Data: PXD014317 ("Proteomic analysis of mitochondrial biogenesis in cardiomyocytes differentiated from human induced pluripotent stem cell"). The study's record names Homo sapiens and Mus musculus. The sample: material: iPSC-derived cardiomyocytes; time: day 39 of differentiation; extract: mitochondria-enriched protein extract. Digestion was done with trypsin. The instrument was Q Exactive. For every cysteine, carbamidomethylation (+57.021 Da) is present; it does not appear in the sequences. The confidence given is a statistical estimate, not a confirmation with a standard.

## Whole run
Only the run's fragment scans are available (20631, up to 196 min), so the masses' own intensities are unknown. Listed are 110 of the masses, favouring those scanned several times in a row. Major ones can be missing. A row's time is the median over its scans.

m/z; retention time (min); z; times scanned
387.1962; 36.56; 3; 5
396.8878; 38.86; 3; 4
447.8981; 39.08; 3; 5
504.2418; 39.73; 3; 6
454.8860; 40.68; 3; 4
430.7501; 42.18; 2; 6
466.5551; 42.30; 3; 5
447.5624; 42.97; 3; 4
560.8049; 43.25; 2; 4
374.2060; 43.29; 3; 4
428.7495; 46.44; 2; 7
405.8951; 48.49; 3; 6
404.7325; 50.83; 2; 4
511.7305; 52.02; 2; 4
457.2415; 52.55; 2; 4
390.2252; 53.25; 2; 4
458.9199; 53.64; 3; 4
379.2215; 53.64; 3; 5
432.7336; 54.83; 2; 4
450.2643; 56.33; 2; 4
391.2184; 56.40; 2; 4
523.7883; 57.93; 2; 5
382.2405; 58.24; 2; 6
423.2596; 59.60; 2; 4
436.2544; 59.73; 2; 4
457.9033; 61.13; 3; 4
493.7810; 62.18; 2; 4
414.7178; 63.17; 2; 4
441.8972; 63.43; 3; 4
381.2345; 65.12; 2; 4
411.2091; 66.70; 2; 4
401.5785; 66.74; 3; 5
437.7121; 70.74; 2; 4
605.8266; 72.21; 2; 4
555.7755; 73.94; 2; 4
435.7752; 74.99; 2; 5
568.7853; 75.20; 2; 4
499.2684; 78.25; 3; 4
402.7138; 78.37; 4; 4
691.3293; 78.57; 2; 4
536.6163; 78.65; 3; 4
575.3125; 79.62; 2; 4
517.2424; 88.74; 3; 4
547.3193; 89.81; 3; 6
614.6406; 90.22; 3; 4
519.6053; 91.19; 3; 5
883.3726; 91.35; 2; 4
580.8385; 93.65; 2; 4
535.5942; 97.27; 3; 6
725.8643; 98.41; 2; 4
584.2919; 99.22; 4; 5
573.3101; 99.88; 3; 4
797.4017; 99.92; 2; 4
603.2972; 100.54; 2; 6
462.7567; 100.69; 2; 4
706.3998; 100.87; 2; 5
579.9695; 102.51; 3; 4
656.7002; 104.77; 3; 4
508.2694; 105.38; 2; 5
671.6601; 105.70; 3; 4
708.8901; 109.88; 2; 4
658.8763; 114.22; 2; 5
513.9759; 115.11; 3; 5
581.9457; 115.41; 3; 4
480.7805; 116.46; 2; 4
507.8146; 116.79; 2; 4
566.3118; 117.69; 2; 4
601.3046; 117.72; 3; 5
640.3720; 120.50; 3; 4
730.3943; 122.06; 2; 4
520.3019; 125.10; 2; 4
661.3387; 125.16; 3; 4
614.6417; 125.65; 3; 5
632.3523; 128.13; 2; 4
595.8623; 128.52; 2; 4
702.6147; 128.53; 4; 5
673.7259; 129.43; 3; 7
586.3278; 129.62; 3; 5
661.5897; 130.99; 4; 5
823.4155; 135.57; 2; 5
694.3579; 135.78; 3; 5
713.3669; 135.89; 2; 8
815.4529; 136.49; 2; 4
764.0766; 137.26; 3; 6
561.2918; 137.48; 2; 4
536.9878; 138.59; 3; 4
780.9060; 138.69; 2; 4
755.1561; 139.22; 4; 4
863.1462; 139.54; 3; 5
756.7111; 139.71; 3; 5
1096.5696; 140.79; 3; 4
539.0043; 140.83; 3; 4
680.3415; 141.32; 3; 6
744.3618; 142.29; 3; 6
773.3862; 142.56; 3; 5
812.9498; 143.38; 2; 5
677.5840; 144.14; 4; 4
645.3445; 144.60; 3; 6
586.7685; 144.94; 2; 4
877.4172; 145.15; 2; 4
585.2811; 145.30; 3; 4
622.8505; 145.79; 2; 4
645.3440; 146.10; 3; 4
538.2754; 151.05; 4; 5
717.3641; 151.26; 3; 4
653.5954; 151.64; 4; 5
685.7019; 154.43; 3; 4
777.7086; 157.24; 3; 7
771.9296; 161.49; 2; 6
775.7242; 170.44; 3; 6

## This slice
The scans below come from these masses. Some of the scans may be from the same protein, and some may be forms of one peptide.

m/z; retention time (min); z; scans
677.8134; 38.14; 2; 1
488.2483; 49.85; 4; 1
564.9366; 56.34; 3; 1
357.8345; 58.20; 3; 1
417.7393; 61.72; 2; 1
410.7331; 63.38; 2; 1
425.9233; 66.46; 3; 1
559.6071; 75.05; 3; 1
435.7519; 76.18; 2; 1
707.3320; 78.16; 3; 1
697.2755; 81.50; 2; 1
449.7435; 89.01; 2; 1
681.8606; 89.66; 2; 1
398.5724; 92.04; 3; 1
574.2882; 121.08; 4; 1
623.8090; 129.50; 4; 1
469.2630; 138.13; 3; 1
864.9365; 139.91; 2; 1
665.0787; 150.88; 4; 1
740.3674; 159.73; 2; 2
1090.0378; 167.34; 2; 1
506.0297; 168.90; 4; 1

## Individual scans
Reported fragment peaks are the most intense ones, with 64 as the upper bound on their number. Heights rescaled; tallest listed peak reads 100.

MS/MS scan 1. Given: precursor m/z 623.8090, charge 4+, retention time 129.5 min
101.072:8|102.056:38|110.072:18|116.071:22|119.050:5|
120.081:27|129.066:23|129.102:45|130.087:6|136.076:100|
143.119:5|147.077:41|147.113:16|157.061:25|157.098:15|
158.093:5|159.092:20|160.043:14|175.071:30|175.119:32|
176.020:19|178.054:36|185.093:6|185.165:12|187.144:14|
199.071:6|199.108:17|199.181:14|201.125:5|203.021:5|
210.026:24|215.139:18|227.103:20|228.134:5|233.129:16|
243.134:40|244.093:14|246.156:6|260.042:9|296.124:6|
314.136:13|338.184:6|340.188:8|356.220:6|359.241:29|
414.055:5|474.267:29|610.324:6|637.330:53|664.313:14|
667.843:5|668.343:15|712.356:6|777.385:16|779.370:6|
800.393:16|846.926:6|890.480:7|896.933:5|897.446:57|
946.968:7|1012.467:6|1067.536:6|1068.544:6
ID: SSSPELVTHLKWDDPYYDIAR (0.99)
From: Rho GTPase-activating protein 1 (ARHGAP1, Q07960)
Marked peaks: {"102.056": "imm E", "110.072": "imm H", "136.076": "imm Y", "147.077": "a2", "157.061": "b2-H2O", "157.098": "int SP-CO", "158.093": "y1-NH3", "159.092": "imm W", "175.071": "b2", "175.119": "y1", "185.093": "int SP", "199.108": "int PE-CO", "201.125": "int VT", "215.139": "int EL-CO", "227.103": "int PE", "243.134": "int EL", "244.093": "b3-H2O", "246.156": "y2", "296.124": "int SPE-H2O", "314.136": "int SPE", "338.184": "int VTH", "340.188": "int PEL", "359.241": "y3", "474.267": "y4", "637.330": "y5", "800.393": "y6", "896.933": "y14 2+", "897.446": "y7", "1012.467": "y8", "1067.536": "y17 2+"}

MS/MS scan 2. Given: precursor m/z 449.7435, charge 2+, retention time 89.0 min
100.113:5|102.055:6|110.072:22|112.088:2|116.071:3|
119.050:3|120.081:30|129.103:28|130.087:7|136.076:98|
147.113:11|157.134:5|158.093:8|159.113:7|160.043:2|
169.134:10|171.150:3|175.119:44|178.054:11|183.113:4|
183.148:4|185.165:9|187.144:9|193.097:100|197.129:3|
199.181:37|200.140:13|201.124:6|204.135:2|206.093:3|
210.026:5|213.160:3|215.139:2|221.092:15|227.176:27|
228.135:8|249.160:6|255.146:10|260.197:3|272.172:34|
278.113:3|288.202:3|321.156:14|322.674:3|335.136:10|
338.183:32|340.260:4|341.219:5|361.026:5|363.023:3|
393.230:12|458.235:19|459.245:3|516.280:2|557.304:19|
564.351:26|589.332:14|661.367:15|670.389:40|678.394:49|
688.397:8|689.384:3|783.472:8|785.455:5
ID: GYNLIYR (0.85)
From: Transmembrane protein 192 (TMEM192, Q8IY95)
Marked peaks: {"112.088": "imm R-NH3", "136.076": "imm Y", "158.093": "y1-NH3", "175.119": "y1", "193.097": "a2", "200.140": "int NL-CO", "221.092": "b2", "228.135": "int NL", "278.113": "int YN", "321.156": "y2-NH3", "335.136": "b3", "338.183": "y2", "341.219": "int NLI", "564.351": "y4", "661.367": "y5-NH3", "678.394": "y5"}
Likely interfering peptide: ILLVGEPR, charge 2, m/z 448.78; its peaks: b2 227.176, y2 272.172, b3 340.260, y4 458.235, y5 557.304, y6 670.389, y7 783.472

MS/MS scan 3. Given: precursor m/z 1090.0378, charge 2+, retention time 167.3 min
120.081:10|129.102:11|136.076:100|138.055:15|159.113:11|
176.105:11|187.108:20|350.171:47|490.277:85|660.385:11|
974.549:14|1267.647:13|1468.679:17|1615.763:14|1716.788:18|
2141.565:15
ID: SVYITFSDYESVQGLPAFR (0.90)
From: Lysosome membrane protein 2 (SCARB2, Q14108)
Marked peaks: {"120.081": "imm F", "136.076": "imm Y", "159.113": "a2", "187.108": "b2", "350.171": "b3", "490.277": "y4", "660.385": "y6", "974.549": "y9", "1615.763": "y14"}

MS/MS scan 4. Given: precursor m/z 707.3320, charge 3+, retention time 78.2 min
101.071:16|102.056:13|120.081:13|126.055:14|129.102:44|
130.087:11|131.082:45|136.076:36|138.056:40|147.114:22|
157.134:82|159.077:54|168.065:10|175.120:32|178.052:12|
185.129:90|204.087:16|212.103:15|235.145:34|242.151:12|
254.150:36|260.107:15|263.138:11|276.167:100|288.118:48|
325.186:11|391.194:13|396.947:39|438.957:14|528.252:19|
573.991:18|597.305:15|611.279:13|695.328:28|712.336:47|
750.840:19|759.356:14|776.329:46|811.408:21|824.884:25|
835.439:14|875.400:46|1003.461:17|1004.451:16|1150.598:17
ID: LASAEMQGSELQVTM(ox)HDTR (0.99)
From: Basal cell adhesion molecule (BCAM, P50895)
Marked peaks: {"101.071": "imm Q", "102.056": "imm E", "131.082": "int AS-CO", "157.134": "a2", "159.077": "int AS", "175.120": "y1", "185.129": "b2", "242.151": "int LQ", "254.150": "b3-H2O", "260.107": "int MQ", "276.167": "y2", "288.118": "int SAE", "325.186": "b4-H2O", "391.194": "y3", "528.252": "y4", "695.328": "y12 2+", "712.336": "y6-CH4SO", "750.840": "y13-NH3 2+", "759.356": "y13 2+", "776.329": "y6", "811.408": "y7-CH4SO", "824.884": "y14 2+", "875.400": "b9", "1003.461": "y8", "1004.451": "b10"}

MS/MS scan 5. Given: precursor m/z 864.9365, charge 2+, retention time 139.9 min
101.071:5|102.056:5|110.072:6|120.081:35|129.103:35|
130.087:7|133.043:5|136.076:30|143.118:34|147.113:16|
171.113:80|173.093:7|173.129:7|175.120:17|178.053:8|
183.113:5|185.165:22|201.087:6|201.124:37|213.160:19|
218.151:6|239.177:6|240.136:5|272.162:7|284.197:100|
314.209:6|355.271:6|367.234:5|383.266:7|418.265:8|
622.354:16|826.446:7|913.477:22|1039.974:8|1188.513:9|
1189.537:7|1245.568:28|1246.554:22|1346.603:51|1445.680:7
ID: AVLVTGCDSGFGFSLAK (0.99)
From: D-beta-hydroxybutyrate dehydrogenase, mitochondrial (BDH1, Q02338)
Marked peaks: {"120.081": "imm F", "129.103": "y1-H2O", "130.087": "y1-NH3", "133.043": "imm C(cam)", "143.118": "a2", "147.113": "y1", "171.113": "b2", "185.165": "int VL-CO", "201.124": "y2-NH3", "213.160": "int VL", "218.151": "y2", "272.162": "int SLA", "284.197": "b3", "314.209": "y3-NH3", "355.271": "a4", "383.266": "b4", "418.265": "y4", "622.354": "y6", "826.446": "y8", "913.477": "y9", "1245.568": "y12", "1346.603": "y13", "1445.680": "y14"}

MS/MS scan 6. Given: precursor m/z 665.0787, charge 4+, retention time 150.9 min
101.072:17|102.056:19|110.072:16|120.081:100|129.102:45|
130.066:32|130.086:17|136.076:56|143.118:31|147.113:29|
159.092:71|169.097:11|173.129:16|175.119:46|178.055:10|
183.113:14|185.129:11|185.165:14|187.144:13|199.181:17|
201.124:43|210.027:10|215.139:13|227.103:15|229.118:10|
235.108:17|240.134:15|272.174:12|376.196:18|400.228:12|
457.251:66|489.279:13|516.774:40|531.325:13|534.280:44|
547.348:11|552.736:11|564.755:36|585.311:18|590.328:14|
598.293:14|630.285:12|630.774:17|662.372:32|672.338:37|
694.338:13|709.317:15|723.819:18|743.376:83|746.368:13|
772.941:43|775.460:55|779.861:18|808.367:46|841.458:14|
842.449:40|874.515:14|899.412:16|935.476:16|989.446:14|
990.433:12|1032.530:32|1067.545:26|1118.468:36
ID: NDPGHHIIEDMWLGVTVASQGPAGR (0.90)
From: Integrin alpha-3 (ITGA3, P26006)
Marked peaks: {"101.072": "imm Q", "102.056": "imm E", "110.072": "imm H", "159.092": "imm W", "175.119": "y1", "400.228": "y4", "457.251": "y5", "564.755": "b10 2+", "585.311": "y6", "630.285": "b11 2+", "672.338": "y7", "743.376": "y8", "779.861": "b13 2+", "808.367": "b14 2+", "842.449": "y9", "899.412": "b16-H2O 2+", "935.476": "y18-NH3 2+"}

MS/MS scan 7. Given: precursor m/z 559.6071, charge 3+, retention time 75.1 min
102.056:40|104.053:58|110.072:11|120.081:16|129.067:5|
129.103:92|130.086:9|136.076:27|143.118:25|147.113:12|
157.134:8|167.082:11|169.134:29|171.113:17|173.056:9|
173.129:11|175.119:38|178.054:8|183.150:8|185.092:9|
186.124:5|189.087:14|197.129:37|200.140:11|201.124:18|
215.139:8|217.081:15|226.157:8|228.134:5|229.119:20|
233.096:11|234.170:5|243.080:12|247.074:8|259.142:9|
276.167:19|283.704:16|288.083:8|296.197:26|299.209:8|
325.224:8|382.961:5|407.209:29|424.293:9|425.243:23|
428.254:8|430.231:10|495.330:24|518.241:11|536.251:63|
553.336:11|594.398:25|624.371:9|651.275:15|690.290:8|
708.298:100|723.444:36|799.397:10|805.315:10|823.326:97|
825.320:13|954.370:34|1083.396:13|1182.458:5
ID: VAKPVVEMDGDEMTR (0.99)
From: Isocitrate dehydrogenase [NADP], mitochondrial (IDH2, P48735)
Marked peaks: {"102.056": "imm E", "104.053": "imm M", "143.118": "a2", "169.134": "int PV-CO", "171.113": "b2", "173.056": "int DG", "175.119": "y1", "197.129": "int PV", "200.140": "int AK", "201.124": "int VE-CO", "226.157": "int KP", "229.119": "int VE", "233.096": "int MT", "247.074": "int MD", "259.142": "y2-NH3", "276.167": "y2", "288.083": "int DGD", "296.197": "int PVV", "299.209": "b3", "325.224": "int KPV", "407.209": "y3", "424.293": "int KPVV", "425.243": "int PVVE", "495.330": "b5", "518.241": "y4-H2O", "536.251": "y4", "594.398": "b6", "651.275": "y5", "690.290": "y6-H2O", "708.298": "y6", "723.444": "b7", "805.315": "y7-H2O", "823.326": "y7", "954.370": "y8"}

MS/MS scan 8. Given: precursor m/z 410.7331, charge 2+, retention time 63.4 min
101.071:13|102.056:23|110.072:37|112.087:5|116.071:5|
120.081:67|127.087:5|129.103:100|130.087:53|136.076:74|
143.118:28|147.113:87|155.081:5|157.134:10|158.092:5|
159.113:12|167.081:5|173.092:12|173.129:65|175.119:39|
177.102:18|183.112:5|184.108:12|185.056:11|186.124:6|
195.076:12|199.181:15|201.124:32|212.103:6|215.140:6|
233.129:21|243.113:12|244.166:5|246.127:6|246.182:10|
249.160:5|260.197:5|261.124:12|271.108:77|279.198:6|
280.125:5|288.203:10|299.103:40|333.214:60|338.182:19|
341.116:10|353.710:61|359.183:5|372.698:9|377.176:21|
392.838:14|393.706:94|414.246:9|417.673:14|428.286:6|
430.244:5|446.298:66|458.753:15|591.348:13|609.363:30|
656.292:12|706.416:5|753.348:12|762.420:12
ID: NPYLSVK (0.99)
From: Small ribosomal subunit protein mS31 (MRPS31, Q92665)
Marked peaks: {"129.103": "y1-H2O", "130.087": "y1-NH3", "136.076": "imm Y", "147.113": "y1", "184.108": "a2", "195.076": "b2-NH3", "212.103": "b2", "215.140": "y4-NH3 2+", "246.182": "y2", "333.214": "y3", "353.710": "y6 2+", "428.286": "y4-H2O", "446.298": "y4", "591.348": "y5-H2O", "609.363": "y5", "706.416": "y6"}

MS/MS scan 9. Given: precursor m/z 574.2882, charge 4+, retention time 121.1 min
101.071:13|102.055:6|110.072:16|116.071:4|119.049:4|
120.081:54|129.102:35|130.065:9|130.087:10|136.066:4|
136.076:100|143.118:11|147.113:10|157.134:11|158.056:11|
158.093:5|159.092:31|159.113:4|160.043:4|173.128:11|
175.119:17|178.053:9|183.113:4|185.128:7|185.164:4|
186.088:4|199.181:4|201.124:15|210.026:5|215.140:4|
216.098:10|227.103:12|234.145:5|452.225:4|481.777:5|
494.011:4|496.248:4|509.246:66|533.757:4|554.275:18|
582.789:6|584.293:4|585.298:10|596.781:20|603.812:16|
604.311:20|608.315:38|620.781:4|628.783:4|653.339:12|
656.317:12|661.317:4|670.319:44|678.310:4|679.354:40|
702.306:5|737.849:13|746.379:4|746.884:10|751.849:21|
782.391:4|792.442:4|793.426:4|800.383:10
ID: GSKEEQRDYVFYLAVGNYR (0.99)
From: Mitochondrial fission 1 protein (FIS1, Q9Y3D6)
Marked peaks: {"101.071": "imm Q", "102.055": "imm E", "120.081": "imm F", "136.076": "imm Y", "157.134": "int LA-CO", "158.093": "y1-NH3", "175.119": "y1", "185.128": "int LA", "452.225": "y3", "509.246": "y4", "596.781": "b10 2+", "608.315": "y5", "661.317": "b11-H2O 2+", "670.319": "b11 2+", "679.354": "y6", "746.379": "y18 3+", "751.849": "b12 2+", "792.442": "y7"}

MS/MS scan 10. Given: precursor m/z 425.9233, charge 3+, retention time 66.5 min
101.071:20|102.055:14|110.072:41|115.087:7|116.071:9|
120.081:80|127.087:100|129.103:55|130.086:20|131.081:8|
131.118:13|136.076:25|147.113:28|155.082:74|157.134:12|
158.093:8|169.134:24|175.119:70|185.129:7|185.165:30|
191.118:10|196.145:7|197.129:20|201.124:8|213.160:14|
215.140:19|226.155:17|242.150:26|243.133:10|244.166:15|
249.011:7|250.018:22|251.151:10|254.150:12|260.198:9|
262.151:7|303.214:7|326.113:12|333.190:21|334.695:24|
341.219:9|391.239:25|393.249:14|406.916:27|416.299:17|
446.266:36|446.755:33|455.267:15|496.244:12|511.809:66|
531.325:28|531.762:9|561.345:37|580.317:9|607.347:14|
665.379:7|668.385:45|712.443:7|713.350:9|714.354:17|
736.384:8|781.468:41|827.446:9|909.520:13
ID: GPVLQLHDLKR (0.99)
From: Cell surface glycoprotein MUC18 (MCAM, P43121)
Marked peaks: {"101.071": "imm Q", "110.072": "imm H", "127.087": "a2", "155.082": "b2", "158.093": "y1-NH3", "169.134": "int PV-CO", "175.119": "y1", "185.165": "int VL-CO", "197.129": "int PV", "213.160": "int VL", "226.155": "a3", "242.150": "int LQ", "251.151": "int LH", "254.150": "b3", "303.214": "y2", "334.695": "y5 2+", "341.219": "int VLQ", "391.239": "y6 2+", "406.916": "y10 3+", "416.299": "y3", "446.266": "y7-H2O 2+", "446.755": "y7-NH3 2+", "455.267": "y7 2+", "511.809": "y8 2+", "531.325": "y4", "561.345": "y9 2+", "668.385": "y5", "781.468": "y6", "909.520": "y7"}

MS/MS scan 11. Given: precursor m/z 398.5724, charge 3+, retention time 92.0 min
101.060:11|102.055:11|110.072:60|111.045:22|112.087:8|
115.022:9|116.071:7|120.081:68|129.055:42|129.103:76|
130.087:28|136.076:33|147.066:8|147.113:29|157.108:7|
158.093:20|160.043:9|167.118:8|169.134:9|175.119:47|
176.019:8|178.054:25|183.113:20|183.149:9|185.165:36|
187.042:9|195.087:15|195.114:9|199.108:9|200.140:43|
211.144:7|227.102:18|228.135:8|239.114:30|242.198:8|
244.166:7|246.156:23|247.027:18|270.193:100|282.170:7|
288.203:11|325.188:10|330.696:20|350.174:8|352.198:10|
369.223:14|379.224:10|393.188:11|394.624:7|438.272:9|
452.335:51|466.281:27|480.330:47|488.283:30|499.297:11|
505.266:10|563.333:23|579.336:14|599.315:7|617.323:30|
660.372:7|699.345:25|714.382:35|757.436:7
ID: RIPIPELEAR (0.99)
From: Mitochondrial-processing peptidase subunit beta (PMPCB, O75439)
Marked peaks: {"102.055": "imm E", "112.087": "imm R-NH3", "157.108": "y1-H2O", "158.093": "y1-NH3", "175.119": "y1", "242.198": "a2", "246.156": "y2", "270.193": "b2", "452.335": "a4", "480.330": "b4", "488.283": "y4", "599.315": "y5-H2O", "617.323": "y5", "714.382": "y6"}

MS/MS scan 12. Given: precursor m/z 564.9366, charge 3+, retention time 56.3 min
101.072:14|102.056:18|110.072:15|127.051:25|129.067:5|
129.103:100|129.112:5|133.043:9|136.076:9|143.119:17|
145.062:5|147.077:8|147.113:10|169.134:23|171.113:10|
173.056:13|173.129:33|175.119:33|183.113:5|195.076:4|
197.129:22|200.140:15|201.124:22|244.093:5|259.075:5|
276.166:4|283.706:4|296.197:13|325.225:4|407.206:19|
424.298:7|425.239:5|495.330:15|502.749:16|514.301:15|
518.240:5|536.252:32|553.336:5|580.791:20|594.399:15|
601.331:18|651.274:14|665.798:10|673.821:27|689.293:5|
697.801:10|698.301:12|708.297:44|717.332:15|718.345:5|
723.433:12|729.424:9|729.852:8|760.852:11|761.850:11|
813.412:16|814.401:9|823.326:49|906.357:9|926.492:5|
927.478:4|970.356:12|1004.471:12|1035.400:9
Relative to scan 7, this peptide measures about 15.99 Da heavier. Shared peaks include that scan's b7, y1, y2, y3, y4, y5, y6 and y7. Moved by the same mass: scan 7's y8 to 970.356.
ID: VAKPVVEM(ox)DGDEMTR (0.99)
From: Isocitrate dehydrogenase [NADP], mitochondrial (IDH2, P48735)
Marked peaks: {"102.056": "imm E", "129.112": "imm R", "143.119": "a2", "171.113": "b2", "175.119": "y1", "276.166": "y2", "296.197": "int PVV", "325.225": "int KPV", "407.206": "y3", "425.239": "int PVVE", "495.330": "b5", "518.240": "y4-H2O", "536.252": "y4", "594.399": "b6", "651.274": "y5", "665.798": "y12-CH4SO 2+", "689.293": "y12-NH3 2+", "697.801": "y12 2+", "698.301": "y12 2+ 13C", "708.297": "y6", "723.433": "b7", "729.852": "y13-CH4SO 2+", "761.850": "y13 2+", "823.326": "y7", "906.357": "y8-CH4SO", "970.356": "y8", "1035.400": "y9-CH4SO"}

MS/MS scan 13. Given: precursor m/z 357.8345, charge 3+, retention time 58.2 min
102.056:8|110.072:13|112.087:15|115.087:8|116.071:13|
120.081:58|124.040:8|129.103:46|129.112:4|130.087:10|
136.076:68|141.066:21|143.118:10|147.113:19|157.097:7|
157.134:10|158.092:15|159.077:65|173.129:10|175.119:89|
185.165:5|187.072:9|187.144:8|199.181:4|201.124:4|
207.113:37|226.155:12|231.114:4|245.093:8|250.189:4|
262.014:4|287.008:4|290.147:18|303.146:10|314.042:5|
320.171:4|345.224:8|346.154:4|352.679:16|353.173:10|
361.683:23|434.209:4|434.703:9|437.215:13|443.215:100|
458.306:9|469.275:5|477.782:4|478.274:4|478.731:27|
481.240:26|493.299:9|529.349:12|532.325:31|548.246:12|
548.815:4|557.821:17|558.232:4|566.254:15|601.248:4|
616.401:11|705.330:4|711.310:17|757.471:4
ID: DAYREFDR (0.99)
From: Rho GTPase-activating protein 1 (ARHGAP1, Q07960)
Marked peaks: {"102.056": "imm E", "112.087": "imm R-NH3", "120.081": "imm F", "129.112": "imm R", "136.076": "imm Y", "158.092": "y1-NH3", "159.077": "a2", "175.119": "y1", "187.072": "b2", "290.147": "y2", "320.171": "int YR", "352.679": "y5-H2O 2+", "353.173": "y5-NH3 2+", "361.683": "y5 2+", "434.209": "y6-H2O 2+", "434.703": "y6-NH3 2+", "437.215": "y3", "443.215": "y6 2+", "478.731": "y7 2+", "548.246": "y4-H2O", "566.254": "y4", "705.330": "y5-NH3"}

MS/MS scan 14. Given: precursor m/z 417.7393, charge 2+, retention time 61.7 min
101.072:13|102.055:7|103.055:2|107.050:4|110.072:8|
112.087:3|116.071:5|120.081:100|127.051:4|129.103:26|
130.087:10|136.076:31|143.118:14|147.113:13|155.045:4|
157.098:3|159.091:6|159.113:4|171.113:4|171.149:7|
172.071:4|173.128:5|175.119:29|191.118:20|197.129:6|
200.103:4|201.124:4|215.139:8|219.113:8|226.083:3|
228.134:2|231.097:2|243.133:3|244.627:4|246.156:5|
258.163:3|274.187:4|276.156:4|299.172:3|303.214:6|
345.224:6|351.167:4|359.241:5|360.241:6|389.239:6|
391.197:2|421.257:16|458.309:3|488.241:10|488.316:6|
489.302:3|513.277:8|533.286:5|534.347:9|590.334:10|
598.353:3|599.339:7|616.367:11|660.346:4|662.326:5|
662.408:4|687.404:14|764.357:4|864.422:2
ID: FAQVLEK (0.99)
From: Long-chain fatty acid transport protein 4 (SLC27A4, Q6P1M0)
Marked peaks: {"101.072": "imm Q", "102.055": "imm E", "120.081": "imm F", "129.103": "y1-H2O", "130.087": "y1-NH3", "147.113": "y1", "191.118": "a2", "219.113": "b2", "276.156": "y2", "299.172": "int AQV", "389.239": "y3", "598.353": "y5-H2O", "599.339": "y5-NH3", "616.367": "y5", "687.404": "y6"}

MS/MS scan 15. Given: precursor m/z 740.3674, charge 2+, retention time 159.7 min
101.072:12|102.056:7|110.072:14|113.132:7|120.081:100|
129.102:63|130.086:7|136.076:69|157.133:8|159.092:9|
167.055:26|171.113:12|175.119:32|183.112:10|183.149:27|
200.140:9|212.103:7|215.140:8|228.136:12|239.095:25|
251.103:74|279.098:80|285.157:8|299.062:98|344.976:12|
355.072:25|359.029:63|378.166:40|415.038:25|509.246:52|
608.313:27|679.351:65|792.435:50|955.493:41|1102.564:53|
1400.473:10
Relative to scan 9, the neutral mass is about 814.40 Da lighter. The peaks in common include that scan's y1, y4, y5, y6 and y7.
ID: DYVFYLAVGNYR (0.99)
From: Mitochondrial fission 1 protein (FIS1, Q9Y3D6)
Marked peaks: {"120.081": "imm F", "136.076": "imm Y", "171.113": "int AV", "175.119": "y1", "228.136": "int AVG", "251.103": "a2", "279.098": "b2", "378.166": "b3", "509.246": "y4", "608.313": "y5", "679.351": "y6", "792.435": "y7", "955.493": "y8", "1102.564": "y9"}

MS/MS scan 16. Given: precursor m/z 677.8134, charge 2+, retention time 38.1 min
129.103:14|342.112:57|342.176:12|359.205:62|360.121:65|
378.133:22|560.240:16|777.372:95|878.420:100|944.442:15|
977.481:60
ID: ETM(ox)VTSTTEPSR (0.90)
From: Glucosidase 2 subunit beta (PRKCSH, P14314)
Marked peaks: {"342.176": "y3-NH3", "359.205": "y3", "360.121": "b3-H2O", "378.133": "b3", "560.240": "b5-H2O", "777.372": "y7", "878.420": "y8", "977.481": "y9"}

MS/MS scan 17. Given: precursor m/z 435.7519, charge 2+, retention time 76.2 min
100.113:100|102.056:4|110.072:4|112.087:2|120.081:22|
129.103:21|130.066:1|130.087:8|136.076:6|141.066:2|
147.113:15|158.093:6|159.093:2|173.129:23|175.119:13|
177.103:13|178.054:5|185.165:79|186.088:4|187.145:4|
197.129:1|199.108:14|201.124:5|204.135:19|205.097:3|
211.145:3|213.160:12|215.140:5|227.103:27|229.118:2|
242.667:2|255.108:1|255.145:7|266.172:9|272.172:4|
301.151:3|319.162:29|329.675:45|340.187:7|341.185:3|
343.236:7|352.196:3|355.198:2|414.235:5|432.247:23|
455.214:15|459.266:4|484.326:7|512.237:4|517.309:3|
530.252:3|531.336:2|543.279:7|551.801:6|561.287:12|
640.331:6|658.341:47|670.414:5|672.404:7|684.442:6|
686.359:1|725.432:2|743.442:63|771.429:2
ID: VLPPSTEK (0.40); or VITPDTPK (0.15); or VIPTDTPK (0.15)
From: Uncharacterized protein KIAA1671 (Kiaa1671, Q8BRV5, Mus musculus), if the peptide is right
Marked peaks for the first candidate: {"102.056": "imm E", "129.103": "y1-H2O", "130.087": "y1-NH3", "147.113": "y1", "185.165": "a2", "213.160": "b2", "329.675": "y6 2+", "512.237": "int PPSTE", "543.279": "y5-H2O", "561.287": "y5", "640.331": "y6-H2O", "658.341": "y6", "771.429": "y7"}

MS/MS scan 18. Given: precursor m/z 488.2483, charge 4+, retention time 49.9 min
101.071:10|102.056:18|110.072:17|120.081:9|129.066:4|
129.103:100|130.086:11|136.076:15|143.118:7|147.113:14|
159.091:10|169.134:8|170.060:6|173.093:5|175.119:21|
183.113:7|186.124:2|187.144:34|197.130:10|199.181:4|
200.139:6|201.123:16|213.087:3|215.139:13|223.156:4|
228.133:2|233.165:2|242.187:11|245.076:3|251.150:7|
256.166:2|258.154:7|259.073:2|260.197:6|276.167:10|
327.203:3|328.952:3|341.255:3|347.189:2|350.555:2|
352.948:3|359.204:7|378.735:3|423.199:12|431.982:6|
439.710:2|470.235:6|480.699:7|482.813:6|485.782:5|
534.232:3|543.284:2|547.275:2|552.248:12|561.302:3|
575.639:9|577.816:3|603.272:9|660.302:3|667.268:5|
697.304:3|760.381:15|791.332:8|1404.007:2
ID: IKVAKPVVEM(ox)DGDEM(ox)TR (0.99)
From: Isocitrate dehydrogenase [NADP], mitochondrial (IDH2, P48735)
Marked peaks: {"102.056": "imm E", "175.119": "y1", "242.187": "b2", "258.154": "y2-H2O", "276.167": "y2", "341.255": "b3", "359.204": "y3-CH4SO", "423.199": "y3", "482.813": "b9 2+", "534.232": "y4-H2O", "552.248": "y4", "603.272": "y5-CH4SO", "667.268": "y5"}

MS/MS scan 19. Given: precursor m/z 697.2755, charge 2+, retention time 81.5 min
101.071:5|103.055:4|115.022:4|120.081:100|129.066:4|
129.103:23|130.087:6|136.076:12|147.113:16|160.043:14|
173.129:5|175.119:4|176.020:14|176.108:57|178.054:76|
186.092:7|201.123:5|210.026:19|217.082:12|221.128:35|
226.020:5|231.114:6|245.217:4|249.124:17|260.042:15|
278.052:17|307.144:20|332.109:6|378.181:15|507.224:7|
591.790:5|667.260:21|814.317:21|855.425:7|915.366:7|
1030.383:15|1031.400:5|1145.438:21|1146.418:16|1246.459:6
ID: FTDDTFCEACK (0.99)
From: Ras-related protein Rab-12 (RAB12, Q6IQ22)
Marked peaks: {"120.081": "imm F", "129.103": "y1-H2O", "130.087": "y1-NH3", "147.113": "y1", "217.082": "int TD", "221.128": "a2", "231.114": "b2-H2O", "249.124": "b2", "307.144": "y2", "332.109": "int TDD", "378.181": "y3", "507.224": "y4", "667.260": "y5", "814.317": "y6", "915.366": "y7", "1030.383": "y8", "1145.438": "y9", "1246.459": "y10"}

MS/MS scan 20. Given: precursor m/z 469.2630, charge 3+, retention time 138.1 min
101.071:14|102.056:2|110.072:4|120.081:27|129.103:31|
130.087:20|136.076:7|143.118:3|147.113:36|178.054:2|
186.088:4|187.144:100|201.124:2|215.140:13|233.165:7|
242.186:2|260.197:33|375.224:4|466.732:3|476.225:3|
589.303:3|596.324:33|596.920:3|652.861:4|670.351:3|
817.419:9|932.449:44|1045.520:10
ID: TLFGRDLLDDLK (0.90)
From: Annexin A5 (ANXA5, P08758)
Marked peaks: {"120.081": "imm F", "129.103": "y1-H2O", "130.087": "y1-NH3", "147.113": "y1", "187.144": "a2", "215.140": "b2", "242.186": "y2-H2O", "260.197": "y2", "375.224": "y3", "476.225": "int FGRD", "596.324": "y10 2+", "652.861": "y11 2+"}

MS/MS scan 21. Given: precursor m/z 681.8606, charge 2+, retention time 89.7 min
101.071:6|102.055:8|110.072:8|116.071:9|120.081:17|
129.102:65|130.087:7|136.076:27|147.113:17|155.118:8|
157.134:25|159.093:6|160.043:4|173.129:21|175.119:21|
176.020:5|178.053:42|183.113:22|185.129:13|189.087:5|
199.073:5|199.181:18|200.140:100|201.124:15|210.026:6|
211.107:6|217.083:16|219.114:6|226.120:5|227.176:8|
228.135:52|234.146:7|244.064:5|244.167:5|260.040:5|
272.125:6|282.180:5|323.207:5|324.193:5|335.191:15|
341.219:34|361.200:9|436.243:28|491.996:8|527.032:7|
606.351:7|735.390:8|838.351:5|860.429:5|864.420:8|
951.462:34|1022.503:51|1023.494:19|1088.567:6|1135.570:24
ID: NLLASEEGITTSK (0.99)
From: Myomesin-1 (MYOM1, P52179)
Marked peaks: {"102.055": "imm E", "129.102": "y1-H2O", "130.087": "y1-NH3", "147.113": "y1", "157.134": "int LA-CO", "185.129": "int LA", "189.087": "int TS", "199.073": "int SE-H2O", "199.181": "int LL-CO", "200.140": "a2", "211.107": "b2-NH3", "217.083": "int SE", "227.176": "int LL", "228.135": "b2", "234.146": "y2", "323.207": "b3-H2O", "324.193": "b3-NH3", "335.191": "y3", "341.219": "b3", "436.243": "y4", "606.351": "y6", "735.390": "y7", "864.420": "y8", "951.462": "y9", "1022.503": "y10", "1135.570": "y11"}

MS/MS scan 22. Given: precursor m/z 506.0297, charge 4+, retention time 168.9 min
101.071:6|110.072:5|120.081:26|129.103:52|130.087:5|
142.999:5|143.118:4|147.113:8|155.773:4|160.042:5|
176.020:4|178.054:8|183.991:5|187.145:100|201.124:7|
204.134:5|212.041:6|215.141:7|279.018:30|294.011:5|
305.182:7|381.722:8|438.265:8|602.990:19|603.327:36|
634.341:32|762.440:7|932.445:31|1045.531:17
ID: TLFGRDLLDDLKSELTGK (0.90)
From: Annexin A5 (ANXA5, P08758)
Marked peaks: {"120.081": "imm F", "129.103": "y1-H2O", "130.087": "y1-NH3", "147.113": "y1", "187.145": "a2", "201.124": "y4-NH3 2+", "204.134": "y2", "215.141": "b2", "305.182": "y3", "381.722": "y7 2+", "438.265": "y8 2+", "602.990": "y16 3+", "603.327": "y16 3+ 13C", "634.341": "y6", "762.440": "y7"}

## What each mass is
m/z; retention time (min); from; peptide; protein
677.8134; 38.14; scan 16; ETM(ox)VTSTTEPSR; PRKCSH
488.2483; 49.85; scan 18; IKVAKPVVEM(ox)DGDEM(ox)TR; IDH2
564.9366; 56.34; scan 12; VAKPVVEM(ox)DGDEMTR; IDH2
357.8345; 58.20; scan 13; DAYREFDR; ARHGAP1
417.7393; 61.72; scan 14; FAQVLEK; SLC27A4
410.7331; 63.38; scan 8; NPYLSVK; MRPS31
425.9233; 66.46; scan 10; GPVLQLHDLKR; MCAM
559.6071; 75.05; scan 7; VAKPVVEMDGDEMTR; IDH2
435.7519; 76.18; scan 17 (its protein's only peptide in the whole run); VLPPSTEK (only a guess); Kiaa1671, if the peptide is right (rests on one peptide)
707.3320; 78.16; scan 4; LASAEMQGSELQVTM(ox)HDTR; BCAM
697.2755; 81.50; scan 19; FTDDTFCEACK; RAB12
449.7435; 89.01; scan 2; GYNLIYR; TMEM192
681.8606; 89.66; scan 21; NLLASEEGITTSK; MYOM1
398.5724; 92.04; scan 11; RIPIPELEAR; PMPCB
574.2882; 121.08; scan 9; GSKEEQRDYVFYLAVGNYR; FIS1
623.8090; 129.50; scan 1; SSSPELVTHLKWDDPYYDIAR; ARHGAP1
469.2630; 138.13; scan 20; TLFGRDLLDDLK; ANXA5
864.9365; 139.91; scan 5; AVLVTGCDSGFGFSLAK; BDH1
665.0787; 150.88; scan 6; NDPGHHIIEDMWLGVTVASQGPAGR; ITGA3
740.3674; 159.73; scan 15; DYVFYLAVGNYR; FIS1
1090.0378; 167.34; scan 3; SVYITFSDYESVQGLPAFR; SCARB2
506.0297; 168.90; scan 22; TLFGRDLLDDLKSELTGK; ANXA5

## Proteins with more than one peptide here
- Scans 1 and 13: 2 peptides of Rho GTPase-activating protein 1 (ARHGAP1, Q07960). These scans cover residues 49-69 and 142-149 of its 439 residues.
- Scans 7, 12 and 18: 2 peptides of Isocitrate dehydrogenase [NADP], mitochondrial (IDH2, P48735). These scans cover residues 44-60 of its 452 residues.
- Scans 9 and 15: 2 peptides of Mitochondrial fission 1 protein (FIS1, Q9Y3D6). These scans cover residues 65-83 of its 152 residues.
- Scans 20 and 22: 2 peptides of Annexin A5 (ANXA5, P08758). These scans cover residues 59-76 of its 320 residues.